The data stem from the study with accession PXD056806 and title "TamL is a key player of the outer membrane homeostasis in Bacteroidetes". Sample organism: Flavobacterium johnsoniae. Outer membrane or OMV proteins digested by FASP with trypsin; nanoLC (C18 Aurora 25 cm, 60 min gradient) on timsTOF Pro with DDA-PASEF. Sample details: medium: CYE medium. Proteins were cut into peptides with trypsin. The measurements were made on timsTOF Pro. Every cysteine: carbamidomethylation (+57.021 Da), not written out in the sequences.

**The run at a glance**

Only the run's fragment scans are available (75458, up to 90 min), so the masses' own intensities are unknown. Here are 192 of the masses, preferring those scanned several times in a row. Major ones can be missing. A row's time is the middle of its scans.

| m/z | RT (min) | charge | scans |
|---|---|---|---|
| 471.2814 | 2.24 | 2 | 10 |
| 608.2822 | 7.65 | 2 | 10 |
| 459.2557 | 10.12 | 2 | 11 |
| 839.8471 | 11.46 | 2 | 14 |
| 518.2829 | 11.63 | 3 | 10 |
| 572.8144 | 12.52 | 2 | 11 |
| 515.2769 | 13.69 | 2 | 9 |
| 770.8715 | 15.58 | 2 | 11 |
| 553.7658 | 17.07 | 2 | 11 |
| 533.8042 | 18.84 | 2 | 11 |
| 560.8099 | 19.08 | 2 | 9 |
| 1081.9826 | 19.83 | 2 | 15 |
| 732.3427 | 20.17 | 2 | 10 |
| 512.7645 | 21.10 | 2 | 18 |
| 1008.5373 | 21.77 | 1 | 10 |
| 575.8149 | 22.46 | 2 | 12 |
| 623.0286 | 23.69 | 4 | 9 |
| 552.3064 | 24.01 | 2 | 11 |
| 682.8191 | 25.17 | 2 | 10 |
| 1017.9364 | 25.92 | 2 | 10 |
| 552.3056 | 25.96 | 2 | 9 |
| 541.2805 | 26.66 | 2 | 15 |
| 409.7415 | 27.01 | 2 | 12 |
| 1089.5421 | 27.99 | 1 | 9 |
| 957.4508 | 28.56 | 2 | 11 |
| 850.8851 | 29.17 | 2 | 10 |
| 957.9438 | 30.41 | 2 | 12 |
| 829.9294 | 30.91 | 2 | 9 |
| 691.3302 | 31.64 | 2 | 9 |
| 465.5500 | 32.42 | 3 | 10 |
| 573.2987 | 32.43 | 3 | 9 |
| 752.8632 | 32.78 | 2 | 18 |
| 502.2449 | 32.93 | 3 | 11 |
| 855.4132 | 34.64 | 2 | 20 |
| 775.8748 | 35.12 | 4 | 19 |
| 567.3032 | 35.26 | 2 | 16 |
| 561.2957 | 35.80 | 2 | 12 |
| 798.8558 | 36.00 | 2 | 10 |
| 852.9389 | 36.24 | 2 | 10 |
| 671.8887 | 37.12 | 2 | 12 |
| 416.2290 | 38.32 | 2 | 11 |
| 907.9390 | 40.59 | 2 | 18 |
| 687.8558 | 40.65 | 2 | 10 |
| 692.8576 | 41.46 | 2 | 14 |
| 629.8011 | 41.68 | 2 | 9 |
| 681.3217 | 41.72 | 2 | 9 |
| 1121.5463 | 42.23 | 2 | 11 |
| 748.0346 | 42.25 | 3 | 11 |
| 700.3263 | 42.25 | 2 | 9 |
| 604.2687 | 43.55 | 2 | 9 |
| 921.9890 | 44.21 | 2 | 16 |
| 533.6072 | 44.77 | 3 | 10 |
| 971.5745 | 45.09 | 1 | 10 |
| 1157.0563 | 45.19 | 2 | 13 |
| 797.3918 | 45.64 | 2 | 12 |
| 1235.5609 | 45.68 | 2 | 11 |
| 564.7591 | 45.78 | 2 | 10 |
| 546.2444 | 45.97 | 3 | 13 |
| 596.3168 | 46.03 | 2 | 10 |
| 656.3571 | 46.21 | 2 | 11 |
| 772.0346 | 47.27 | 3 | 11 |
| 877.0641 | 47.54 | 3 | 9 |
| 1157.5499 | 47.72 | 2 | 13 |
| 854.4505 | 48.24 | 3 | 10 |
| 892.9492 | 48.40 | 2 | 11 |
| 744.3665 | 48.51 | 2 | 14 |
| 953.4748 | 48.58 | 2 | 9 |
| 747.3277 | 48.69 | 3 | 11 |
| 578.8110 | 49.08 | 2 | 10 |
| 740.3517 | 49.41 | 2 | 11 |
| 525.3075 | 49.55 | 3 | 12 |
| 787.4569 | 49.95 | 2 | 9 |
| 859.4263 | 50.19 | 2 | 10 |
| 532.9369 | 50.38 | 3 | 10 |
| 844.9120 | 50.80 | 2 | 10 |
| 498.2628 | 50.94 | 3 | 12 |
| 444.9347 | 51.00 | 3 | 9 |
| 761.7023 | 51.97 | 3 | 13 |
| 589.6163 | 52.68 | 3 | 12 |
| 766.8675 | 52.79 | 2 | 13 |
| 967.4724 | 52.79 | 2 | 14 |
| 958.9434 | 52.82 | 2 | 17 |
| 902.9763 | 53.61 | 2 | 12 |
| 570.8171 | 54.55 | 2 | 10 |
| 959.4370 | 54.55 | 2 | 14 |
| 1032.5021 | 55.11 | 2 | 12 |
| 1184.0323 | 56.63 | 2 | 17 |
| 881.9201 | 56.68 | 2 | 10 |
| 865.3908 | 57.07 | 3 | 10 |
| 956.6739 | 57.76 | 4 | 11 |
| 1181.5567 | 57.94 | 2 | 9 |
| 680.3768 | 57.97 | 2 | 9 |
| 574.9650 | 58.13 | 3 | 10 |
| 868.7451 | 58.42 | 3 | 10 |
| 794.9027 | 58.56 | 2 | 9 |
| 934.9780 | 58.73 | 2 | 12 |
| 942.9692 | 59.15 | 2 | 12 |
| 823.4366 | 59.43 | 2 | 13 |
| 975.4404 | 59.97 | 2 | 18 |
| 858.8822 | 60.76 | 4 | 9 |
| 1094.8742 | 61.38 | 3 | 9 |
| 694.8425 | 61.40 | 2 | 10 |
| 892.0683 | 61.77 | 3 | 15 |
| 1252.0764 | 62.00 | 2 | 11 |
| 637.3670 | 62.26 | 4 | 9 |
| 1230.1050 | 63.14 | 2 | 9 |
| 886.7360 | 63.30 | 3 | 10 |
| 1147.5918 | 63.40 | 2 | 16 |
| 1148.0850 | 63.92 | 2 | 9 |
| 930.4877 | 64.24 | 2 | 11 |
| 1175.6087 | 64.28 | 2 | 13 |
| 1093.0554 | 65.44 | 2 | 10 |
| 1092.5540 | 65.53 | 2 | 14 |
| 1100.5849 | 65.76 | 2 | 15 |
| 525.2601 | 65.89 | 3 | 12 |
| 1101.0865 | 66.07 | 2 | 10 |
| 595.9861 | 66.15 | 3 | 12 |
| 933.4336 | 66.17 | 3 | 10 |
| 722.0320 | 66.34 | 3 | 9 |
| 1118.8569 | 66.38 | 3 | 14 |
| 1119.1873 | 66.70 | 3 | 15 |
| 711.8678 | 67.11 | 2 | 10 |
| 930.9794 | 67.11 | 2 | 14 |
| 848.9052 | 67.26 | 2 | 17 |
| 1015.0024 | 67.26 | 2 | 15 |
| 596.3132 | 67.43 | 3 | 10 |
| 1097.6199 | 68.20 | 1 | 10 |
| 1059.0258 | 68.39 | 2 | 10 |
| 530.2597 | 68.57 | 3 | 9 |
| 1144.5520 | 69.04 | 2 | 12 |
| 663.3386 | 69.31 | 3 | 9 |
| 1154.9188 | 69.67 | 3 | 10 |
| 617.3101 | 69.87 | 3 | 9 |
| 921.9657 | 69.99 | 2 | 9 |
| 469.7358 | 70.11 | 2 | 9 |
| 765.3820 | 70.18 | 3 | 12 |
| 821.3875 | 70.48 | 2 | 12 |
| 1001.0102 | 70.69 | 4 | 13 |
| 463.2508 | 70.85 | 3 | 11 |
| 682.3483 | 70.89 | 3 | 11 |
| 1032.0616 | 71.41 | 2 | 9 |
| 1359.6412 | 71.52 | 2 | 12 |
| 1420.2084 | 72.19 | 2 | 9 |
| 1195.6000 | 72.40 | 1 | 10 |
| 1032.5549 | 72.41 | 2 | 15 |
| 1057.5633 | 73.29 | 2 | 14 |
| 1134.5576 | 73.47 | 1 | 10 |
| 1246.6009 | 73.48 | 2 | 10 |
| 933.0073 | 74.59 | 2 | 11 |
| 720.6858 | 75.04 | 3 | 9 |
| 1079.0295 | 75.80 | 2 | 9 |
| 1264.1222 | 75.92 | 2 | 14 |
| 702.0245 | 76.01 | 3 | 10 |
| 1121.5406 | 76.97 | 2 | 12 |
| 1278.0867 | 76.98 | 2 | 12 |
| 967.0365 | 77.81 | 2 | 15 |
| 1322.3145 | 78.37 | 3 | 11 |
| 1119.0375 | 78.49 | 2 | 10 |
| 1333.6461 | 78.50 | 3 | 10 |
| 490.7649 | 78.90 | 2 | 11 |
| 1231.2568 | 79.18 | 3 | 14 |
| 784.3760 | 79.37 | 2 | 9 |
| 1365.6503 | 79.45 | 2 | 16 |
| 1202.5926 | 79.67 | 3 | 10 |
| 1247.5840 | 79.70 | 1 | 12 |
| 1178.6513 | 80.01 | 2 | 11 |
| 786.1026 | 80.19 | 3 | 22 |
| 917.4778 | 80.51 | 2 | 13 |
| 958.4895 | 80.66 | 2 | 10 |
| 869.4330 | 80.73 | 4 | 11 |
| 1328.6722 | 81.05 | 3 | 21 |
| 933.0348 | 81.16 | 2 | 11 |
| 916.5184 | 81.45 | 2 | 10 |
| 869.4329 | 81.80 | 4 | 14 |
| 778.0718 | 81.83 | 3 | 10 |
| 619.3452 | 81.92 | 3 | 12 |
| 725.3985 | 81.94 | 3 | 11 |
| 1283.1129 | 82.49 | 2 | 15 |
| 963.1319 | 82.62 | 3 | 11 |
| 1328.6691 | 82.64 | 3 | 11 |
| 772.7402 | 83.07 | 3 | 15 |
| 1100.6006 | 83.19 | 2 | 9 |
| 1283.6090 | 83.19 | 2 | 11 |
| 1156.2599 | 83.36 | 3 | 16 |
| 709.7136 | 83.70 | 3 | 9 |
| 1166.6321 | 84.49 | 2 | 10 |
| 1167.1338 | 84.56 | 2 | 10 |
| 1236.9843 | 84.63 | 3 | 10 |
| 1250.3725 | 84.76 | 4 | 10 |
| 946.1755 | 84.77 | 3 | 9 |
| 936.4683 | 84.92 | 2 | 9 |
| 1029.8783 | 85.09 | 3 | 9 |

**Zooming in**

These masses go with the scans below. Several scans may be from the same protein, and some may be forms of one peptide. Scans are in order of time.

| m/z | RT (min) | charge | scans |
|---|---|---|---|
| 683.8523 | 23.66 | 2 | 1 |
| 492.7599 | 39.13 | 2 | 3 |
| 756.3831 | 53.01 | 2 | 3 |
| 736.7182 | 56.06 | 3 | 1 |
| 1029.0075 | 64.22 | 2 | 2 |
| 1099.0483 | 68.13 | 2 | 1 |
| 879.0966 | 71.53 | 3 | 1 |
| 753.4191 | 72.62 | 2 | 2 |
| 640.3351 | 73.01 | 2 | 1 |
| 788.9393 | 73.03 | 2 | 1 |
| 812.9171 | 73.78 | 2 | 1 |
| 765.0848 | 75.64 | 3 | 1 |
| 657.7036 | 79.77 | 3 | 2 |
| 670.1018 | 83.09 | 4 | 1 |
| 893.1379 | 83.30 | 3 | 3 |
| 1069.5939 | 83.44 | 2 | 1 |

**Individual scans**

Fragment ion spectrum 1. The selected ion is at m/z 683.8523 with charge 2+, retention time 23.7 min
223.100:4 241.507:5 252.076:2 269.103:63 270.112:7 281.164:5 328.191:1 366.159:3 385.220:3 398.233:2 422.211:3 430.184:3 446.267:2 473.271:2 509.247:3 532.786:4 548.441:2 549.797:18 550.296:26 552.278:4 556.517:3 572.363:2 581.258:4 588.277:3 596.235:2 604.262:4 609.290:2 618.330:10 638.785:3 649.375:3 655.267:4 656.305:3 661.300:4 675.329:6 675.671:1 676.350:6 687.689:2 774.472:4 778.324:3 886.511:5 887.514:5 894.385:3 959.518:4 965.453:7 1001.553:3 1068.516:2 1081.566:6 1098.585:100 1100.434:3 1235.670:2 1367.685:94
Candidate: MHPDNTVVAQVR, 99%
From: Large ribosomal subunit protein bL25 (rplY, A5FKV4)
Peak labels: [(269.103, "b2"), (366.159, "b3"), (385.220, "y3-17"), (549.797, "y10^2"), (572.363, "y5"), (588.277, "b11-17^2"), (618.330, "y11^2"), (675.329, "prec-17^2"), (778.324, "b7-17"), (886.511, "y8"), (887.514, "y8 isotope"), (965.453, "b9"), (1001.553, "y9"), (1081.566, "y10-17"), (1098.585, "y10"), (1235.670, "y11")]

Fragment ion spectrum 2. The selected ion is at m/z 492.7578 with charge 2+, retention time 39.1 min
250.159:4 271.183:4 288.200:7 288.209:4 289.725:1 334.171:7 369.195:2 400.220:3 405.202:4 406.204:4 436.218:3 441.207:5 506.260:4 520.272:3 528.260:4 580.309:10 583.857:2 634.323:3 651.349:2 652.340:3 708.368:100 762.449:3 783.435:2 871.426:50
Candidate: IYGAYELR, 90%
From: Outer membrane transport energization protein TonB (SAMN05444388_11110, A0A1M5T6L6)
Peak labels: [(288.200, "y2"), (334.171, "b3"), (400.220, "y3-17"), (436.218, "y7^2"), (580.309, "y4"), (634.323, "y5-17"), (651.349, "y5"), (708.368, "y6"), (871.426, "y7")]

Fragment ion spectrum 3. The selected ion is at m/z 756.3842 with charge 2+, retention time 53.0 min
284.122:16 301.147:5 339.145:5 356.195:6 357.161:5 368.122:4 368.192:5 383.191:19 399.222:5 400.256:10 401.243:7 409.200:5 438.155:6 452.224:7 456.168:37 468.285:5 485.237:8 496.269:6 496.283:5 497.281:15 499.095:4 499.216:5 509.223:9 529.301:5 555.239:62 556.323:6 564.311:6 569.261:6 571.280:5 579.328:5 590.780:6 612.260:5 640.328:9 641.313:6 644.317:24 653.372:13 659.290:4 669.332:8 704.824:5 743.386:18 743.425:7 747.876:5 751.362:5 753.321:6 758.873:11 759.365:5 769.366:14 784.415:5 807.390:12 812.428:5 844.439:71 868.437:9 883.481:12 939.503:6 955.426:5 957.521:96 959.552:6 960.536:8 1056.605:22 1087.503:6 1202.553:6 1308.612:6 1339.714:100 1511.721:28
Candidate: GDPDAVLTVDEPVGK, 99%
From: Outer membrane transport energization protein TonB (SAMN05444388_11110, A0A1M5T6L6)
Peak labels: [(284.122, "int. PDA"), (383.191, "int. PDAV"), (399.222, "int. DAVL"), (400.256, "y4"), (438.155, "b5-18"), (456.168, "b5"), (529.301, "y5"), (555.239, "b6"), (564.311, "y11^2"), (644.317, "y6"), (743.386, "y7"), (747.876, "prec-17^2"), (751.362, "b8-18"), (769.366, "b8"), (844.439, "y8"), (868.437, "b9"), (939.503, "y9-18"), (957.521, "y9"), (1056.605, "y10"), (1308.612, "b13"), (1339.714, "y13")]

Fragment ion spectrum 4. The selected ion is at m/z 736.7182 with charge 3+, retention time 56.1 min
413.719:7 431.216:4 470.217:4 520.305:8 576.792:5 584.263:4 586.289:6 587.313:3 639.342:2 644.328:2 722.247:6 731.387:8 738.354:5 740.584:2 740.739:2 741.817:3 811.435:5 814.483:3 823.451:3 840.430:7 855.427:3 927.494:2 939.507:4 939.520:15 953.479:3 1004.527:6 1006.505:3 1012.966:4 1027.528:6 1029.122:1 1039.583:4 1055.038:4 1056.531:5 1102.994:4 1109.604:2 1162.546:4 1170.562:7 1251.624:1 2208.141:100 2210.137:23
Candidate: VGSETIKGDPDAVLT[-18.0106]VDEPVGK, 35%
From: Outer membrane transport energization protein TonB (SAMN05444388_11110, A0A1M5T6L6), if the peptide is right
Peak labels: [(413.719, "y8^2"), (587.313, "b6"), (644.328, "y6"), (811.435, "y16^2"), (840.430, "b17^2"), (939.520, "y9"), (953.479, "b19^2"), (1055.038, "y21^2"), (1109.604, "y11"), (1170.562, "b12"), (1251.624, "b13-18"), (2208.141, "prec")]

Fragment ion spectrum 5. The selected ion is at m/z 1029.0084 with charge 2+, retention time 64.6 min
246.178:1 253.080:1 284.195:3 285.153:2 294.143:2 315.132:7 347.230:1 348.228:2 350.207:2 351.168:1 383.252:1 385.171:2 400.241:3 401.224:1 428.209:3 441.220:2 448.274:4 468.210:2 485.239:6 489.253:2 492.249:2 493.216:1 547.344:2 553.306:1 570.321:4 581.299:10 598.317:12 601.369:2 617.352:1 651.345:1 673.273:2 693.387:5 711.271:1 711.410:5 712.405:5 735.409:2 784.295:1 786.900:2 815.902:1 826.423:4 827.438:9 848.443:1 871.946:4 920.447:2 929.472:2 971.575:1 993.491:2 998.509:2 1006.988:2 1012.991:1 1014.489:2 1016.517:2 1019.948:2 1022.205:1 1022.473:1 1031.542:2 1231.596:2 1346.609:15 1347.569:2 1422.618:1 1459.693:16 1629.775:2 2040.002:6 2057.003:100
Candidate: unidentified

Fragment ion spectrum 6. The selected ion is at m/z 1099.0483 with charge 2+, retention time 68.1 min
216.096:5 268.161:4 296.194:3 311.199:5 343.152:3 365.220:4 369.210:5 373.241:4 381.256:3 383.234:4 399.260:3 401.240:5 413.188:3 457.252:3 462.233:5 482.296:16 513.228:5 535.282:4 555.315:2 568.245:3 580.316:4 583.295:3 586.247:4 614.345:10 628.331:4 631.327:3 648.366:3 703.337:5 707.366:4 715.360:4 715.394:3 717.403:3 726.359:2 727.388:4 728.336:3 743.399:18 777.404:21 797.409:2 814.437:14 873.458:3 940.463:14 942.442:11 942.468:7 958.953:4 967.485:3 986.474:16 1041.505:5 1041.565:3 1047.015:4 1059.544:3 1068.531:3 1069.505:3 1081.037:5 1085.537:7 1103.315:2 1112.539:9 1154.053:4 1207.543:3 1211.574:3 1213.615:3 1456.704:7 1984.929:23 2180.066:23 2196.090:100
Candidate: VITSVNEAGDVATYELDSSVK, 99%
From: Uncharacterized protein (SAMN05444388_10235, A0A1M5IDN8)
Peak labels: [(296.194, "b3-18"), (383.234, "b4-18"), (401.240, "b4"), (482.296, "b5-18"), (535.282, "y5"), (614.345, "b6"), (631.327, "y6-17"), (648.366, "y6"), (715.394, "a7"), (726.359, "b7-17"), (743.399, "b7"), (777.404, "y7"), (797.409, "b8-17"), (814.437, "b8"), (940.463, "y8"), (942.442, "y18^2"), (986.474, "b10"), (1041.505, "y9"), (1068.531, "b11-17"), (1085.537, "b11"), (1112.539, "y10"), (1984.929, "y19")]

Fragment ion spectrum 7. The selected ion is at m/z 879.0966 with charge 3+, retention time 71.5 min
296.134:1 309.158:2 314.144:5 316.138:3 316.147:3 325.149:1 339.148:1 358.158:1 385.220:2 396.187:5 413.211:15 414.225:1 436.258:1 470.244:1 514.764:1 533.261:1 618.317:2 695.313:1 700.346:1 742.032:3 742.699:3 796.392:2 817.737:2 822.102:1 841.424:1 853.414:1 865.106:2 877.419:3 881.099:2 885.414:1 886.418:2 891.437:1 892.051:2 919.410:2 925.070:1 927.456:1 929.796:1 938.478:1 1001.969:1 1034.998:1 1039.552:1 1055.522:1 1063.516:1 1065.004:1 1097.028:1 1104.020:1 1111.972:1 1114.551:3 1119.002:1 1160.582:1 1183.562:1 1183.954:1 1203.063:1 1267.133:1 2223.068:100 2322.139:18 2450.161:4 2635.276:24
Candidate: NAGAVPCVLYGGNQAVHFSADAAAFK, 90%
From: Large ribosomal subunit protein bL25 (rplY, A5FKV4)
Peak labels: [(296.134, "b4-18"), (314.144, "b4"), (385.220, "a5"), (396.187, "b5-17"), (413.211, "b5"), (436.258, "y4"), (470.244, "int. PCVL"), (877.419, "y17^2"), (927.456, "y9"), (1063.516, "y20^2"), (1065.004, "b21^2"), (2223.068, "y21"), (2322.139, "y22"), (2450.161, "y24"), (2635.276, "prec")]

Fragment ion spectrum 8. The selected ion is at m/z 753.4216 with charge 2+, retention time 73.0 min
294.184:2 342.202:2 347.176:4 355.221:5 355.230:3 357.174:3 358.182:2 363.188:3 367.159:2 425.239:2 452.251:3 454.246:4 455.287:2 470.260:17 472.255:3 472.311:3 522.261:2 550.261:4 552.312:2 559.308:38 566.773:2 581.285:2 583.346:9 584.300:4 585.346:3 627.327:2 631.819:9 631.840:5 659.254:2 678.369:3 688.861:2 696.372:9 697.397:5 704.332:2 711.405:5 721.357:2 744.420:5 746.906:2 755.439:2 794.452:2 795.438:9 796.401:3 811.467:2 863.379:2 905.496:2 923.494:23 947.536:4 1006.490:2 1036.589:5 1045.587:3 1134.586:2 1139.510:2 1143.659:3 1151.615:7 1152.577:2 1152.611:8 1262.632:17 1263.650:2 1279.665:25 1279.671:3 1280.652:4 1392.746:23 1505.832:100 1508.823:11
Candidate: ILQDIQVHPVTDK, 99%
From: Large ribosomal subunit protein bL25 (rplY, A5FKV4)
Peak labels: [(355.230, "b3"), (363.188, "y3"), (452.251, "b4-18"), (470.260, "b4"), (559.308, "y5"), (583.346, "b5"), (631.819, "y11-17^2"), (678.369, "y6-18"), (696.372, "y6"), (711.405, "b6"), (744.420, "prec-18^2"), (795.438, "y7"), (905.496, "y8-18"), (923.494, "y8"), (947.536, "b8"), (1036.589, "y9"), (1134.586, "y10-17"), (1143.659, "b10"), (1151.615, "y10"), (1152.611, "y10 isotope"), (1262.632, "y11-17"), (1279.665, "y11"), (1392.746, "y12"), (1505.832, "prec")]

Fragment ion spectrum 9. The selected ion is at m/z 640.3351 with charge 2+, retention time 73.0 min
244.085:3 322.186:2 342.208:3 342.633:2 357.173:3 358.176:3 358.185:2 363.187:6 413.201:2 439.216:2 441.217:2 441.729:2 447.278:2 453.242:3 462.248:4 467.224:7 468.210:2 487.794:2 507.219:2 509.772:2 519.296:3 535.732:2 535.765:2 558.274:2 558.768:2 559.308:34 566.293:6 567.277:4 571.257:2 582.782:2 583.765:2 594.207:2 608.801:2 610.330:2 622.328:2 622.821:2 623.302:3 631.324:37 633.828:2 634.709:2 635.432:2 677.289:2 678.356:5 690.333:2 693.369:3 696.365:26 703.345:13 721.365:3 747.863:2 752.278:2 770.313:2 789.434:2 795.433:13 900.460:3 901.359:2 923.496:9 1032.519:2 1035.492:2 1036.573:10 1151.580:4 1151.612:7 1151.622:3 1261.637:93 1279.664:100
Compared with scan 8, the neutral mass is about 226.17 Da lighter. Recurring here: scan 8's y3, y5, y6, y7, y8, y9 and y10. Moved by the same mass: scan 8's b5 to 357.173 (b3 here), b8 to 721.365 (b6 here).
Candidate: QDIQVHPVTDK, 99%
From: Large ribosomal subunit protein bL25 (rplY, A5FKV4)
Peak labels: [(357.173, "b3"), (363.187, "y3"), (413.201, "int. PVTD"), (453.242, "y8-18^2"), (462.248, "y4"), (467.224, "b4-18"), (468.210, "b4-17"), (509.772, "b9^2"), (558.274, "b10-18^2"), (558.768, "b10-17^2"), (559.308, "y5"), (566.293, "b5-18"), (567.277, "b10^2"), (631.324, "prec-18^2"), (678.356, "y6-18"), (693.369, "a6"), (696.365, "y6"), (703.345, "b6-18"), (721.365, "b6"), (795.433, "y7"), (900.460, "b8-17"), (923.496, "y8"), (1036.573, "y9"), (1151.612, "y10"), (1279.664, "prec")]

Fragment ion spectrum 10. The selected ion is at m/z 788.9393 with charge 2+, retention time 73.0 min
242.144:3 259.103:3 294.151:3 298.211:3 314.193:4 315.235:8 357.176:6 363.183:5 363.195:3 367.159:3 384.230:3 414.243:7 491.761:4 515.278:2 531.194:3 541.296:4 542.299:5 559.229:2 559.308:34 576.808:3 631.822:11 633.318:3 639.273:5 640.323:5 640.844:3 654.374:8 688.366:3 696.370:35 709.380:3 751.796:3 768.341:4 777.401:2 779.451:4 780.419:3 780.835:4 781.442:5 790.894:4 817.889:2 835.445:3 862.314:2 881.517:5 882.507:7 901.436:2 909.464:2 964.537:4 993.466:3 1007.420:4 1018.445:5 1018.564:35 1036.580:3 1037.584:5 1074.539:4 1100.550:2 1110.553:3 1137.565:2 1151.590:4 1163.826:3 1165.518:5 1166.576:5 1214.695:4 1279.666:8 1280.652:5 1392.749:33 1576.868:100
Against scan 8, the neutral mass is about 71.04 Da heavier. Recurring here: scan 8's y3, y5, y6, y9, y10, y11 and y12. Shifted by that mass: scan 8's b4 to 541.296 (b5 here), b5 to 654.374 (b6 here), b8 to 1018.564 (b9 here), b10 to 1214.695 (b11 here).
Candidate: AILQDIQVHPVTDK, 99%
From: Large ribosomal subunit protein bL25 (rplY, A5FKV4)
Peak labels: [(298.211, "b3"), (357.176, "int. LQD"), (363.183, "y3"), (541.296, "b5"), (559.308, "y5"), (631.822, "y11-17^2"), (640.323, "y11^2"), (654.374, "b6"), (688.366, "y12-17^2"), (696.370, "y6"), (780.419, "prec-17^2"), (881.517, "b8"), (1018.564, "b9"), (1036.580, "y9"), (1151.590, "y10"), (1214.695, "b11"), (1279.666, "y11"), (1392.749, "y12"), (1576.868, "prec")]

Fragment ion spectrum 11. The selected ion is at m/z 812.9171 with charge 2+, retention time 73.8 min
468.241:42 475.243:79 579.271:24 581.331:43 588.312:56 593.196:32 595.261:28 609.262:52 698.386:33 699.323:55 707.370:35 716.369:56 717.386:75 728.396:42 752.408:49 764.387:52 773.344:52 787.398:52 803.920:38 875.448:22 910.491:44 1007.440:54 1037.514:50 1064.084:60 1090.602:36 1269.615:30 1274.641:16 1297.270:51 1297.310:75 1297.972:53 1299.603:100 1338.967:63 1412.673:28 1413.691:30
Candidate: VLIDFYSAHLDGFK, 90%
From: DNA repair protein RecO (recO, A5FM31)
Peak labels: [(716.369, "y6"), (787.398, "y7"), (803.920, "prec-18^2"), (1037.514, "y9"), (1274.641, "b11"), (1299.603, "y11"), (1412.673, "y12")]

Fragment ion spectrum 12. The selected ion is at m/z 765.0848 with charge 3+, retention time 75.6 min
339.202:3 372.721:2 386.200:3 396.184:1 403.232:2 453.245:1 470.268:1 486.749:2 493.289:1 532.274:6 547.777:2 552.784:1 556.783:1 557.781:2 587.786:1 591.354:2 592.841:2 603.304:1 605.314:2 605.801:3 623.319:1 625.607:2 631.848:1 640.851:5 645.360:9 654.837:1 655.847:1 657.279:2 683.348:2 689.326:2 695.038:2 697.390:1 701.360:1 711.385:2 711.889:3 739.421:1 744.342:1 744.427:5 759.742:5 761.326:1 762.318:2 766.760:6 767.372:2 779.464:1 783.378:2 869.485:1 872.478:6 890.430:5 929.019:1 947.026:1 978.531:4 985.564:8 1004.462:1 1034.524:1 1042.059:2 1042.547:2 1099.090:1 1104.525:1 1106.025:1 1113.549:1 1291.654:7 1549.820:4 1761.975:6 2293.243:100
Candidate: unidentified

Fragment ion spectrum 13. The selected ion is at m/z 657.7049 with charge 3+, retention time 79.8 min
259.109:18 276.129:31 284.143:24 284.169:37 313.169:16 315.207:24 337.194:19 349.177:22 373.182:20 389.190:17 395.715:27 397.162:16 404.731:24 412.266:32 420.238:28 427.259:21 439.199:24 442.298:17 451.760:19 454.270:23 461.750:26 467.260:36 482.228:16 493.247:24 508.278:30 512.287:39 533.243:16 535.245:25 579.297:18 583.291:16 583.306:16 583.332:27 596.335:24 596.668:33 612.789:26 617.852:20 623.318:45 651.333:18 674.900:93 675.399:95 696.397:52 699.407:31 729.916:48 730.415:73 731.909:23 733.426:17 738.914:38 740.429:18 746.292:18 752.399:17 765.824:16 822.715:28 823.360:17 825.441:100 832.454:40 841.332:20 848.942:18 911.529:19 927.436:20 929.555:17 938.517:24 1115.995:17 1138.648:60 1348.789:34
Candidate: IAYFQPLSILEIEAVHK, 99%
From: DNA repair protein RecO (recO, A5FM31)
Peak labels: [(284.169, "y2"), (373.182, "int. FQP"), (454.270, "y4"), (583.306, "y5"), (617.852, "y11-17^2"), (623.318, "b5"), (674.900, "y12^2"), (675.399, "y12^2 isotope"), (696.397, "y6"), (729.916, "y13-18^2"), (730.415, "y13-17^2"), (738.914, "y13^2"), (825.441, "y7"), (938.517, "y8"), (1138.648, "y10"), (1348.789, "y12")]

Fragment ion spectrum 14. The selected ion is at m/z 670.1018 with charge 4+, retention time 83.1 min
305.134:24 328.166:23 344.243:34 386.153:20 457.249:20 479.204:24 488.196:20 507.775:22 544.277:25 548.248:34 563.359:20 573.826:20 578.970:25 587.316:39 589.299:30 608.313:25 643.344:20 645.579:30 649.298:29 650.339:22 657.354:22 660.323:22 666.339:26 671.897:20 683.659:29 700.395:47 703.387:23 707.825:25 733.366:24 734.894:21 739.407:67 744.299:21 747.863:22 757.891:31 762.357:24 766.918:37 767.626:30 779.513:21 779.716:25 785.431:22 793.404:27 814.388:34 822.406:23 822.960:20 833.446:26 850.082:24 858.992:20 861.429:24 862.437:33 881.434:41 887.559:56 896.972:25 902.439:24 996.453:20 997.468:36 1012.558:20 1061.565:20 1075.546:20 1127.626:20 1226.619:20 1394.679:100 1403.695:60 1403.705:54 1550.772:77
Candidate: ILHIDFFQLFDDKEITMEVPVK, 60%
From: Large ribosomal subunit protein bL25 (rplY, A5FKV4), if the peptide is right
Peak labels: [(507.775, "b8^2"), (739.407, "b6"), (785.431, "y7-18"), (881.434, "b14^2"), (1127.626, "b9"), (1403.705, "y12"), (1550.772, "y13")]

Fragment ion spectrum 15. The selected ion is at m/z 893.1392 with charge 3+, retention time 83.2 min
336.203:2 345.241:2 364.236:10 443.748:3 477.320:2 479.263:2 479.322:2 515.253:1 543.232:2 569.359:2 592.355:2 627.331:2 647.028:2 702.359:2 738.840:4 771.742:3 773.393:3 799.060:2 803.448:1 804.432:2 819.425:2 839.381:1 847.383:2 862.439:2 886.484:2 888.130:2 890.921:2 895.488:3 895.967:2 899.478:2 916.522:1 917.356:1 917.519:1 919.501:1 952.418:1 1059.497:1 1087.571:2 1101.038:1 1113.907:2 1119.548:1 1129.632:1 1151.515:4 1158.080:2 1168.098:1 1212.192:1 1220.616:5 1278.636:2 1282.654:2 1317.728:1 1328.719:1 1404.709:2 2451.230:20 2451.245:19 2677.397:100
Candidate: ILHIDFFQLFDDKEITMEVPVK, 90%
From: Large ribosomal subunit protein bL25 (rplY, A5FKV4)
Peak labels: [(364.236, "b3"), (443.748, "b7^2"), (477.320, "b4"), (592.355, "b5"), (702.359, "y12^2"), (803.448, "y7"), (886.484, "b7"), (899.478, "y8-17"), (916.522, "y8"), (917.519, "y8 isotope"), (1101.038, "y18^2"), (1168.098, "b19^2"), (1282.654, "y21^2"), (2451.230, "y20"), (2677.397, "prec")]

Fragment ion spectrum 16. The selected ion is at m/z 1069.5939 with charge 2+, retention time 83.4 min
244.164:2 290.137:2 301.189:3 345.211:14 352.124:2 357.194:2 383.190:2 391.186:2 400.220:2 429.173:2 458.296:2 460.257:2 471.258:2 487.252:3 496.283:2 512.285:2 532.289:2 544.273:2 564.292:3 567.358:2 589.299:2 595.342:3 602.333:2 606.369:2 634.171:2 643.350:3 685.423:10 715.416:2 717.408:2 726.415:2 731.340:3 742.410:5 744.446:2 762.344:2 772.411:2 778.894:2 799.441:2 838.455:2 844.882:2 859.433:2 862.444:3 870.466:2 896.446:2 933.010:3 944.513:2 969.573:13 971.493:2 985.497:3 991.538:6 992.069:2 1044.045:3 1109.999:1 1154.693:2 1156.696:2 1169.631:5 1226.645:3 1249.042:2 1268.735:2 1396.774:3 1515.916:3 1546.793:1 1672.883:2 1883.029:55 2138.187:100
Candidate: GVVPIEFGADALGGAVNLITPK, 99%
From: TonB-dependent receptor, plug (Fjoh_3179, A5FF33)
Peak labels: [(244.164, "y2"), (345.211, "y3"), (458.296, "y4"), (487.252, "int. PIEF"), (544.273, "int. PIEFG"), (595.342, "b6"), (685.423, "y6"), (742.410, "b7"), (799.441, "b8"), (870.466, "b9"), (933.010, "y19-18^2"), (969.573, "y10"), (985.497, "b10"), (991.538, "y20^2"), (1169.631, "b12"), (1226.645, "b13"), (1268.735, "y13"), (1396.774, "y15"), (1672.883, "y17"), (1883.029, "y19"), (2138.187, "prec")]

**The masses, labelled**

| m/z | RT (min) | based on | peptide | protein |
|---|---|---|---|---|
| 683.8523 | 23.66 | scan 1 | MHPDNTVVAQVR | rplY |
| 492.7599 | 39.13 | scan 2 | IYGAYELR | Outer membrane transport energization protein TonB (A0A1M5T6L6) |
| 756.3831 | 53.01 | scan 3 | GDPDAVLTVDEPVGK | Outer membrane transport energization protein TonB (A0A1M5T6L6) |
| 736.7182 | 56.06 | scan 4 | VGSETIKGDPDAVLT[-18.0106]VDEPVGK (only a guess) | Outer membrane transport energization protein TonB (A0A1M5T6L6), if the peptide is right |
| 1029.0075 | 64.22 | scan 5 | unknown | - |
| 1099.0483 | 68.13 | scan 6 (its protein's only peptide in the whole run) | VITSVNEAGDVATYELDSSVK | Uncharacterized protein (A0A1M5IDN8) (rests on one peptide) |
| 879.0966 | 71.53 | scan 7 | NAGAVPCVLYGGNQAVHFSADAAAFK | rplY |
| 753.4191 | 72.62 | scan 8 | ILQDIQVHPVTDK | rplY |
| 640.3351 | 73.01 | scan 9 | QDIQVHPVTDK | rplY |
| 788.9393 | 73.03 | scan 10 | AILQDIQVHPVTDK | rplY |
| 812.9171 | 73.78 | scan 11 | VLIDFYSAHLDGFK | recO |
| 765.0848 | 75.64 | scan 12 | unknown | - |
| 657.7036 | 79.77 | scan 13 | IAYFQPLSILEIEAVHK | recO |
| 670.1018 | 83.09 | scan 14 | ILHIDFFQLFDDKEITMEVPVK (uncertain) | rplY, if the peptide is right |
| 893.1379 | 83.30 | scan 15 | ILHIDFFQLFDDKEITMEVPVK | rplY |
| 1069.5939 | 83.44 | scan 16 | GVVPIEFGADALGGAVNLITPK | TonB-dependent receptor, plug (A5FF33) |

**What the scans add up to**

- Scans 1, 7, 8, 9, 10 and 15: 6 peptides of Large ribosomal subunit protein bL25 (rplY, A5FKV4). These scans cover residues 24-49, 72-107 and 167-178 of its 203 residues. Scan 14 may belong here too.
- Scans 2 and 3: 2 peptides of Outer membrane transport energization protein TonB (SAMN05444388_11110, A0A1M5T6L6). These scans cover residues 21-28 and 138-152 of its 267 residues. Scan 4 may belong here too.
- Scans 11 and 13: 2 peptides of DNA repair protein RecO (recO, A5FM31). These scans cover residues 49-65 and 211-224 of its 237 residues.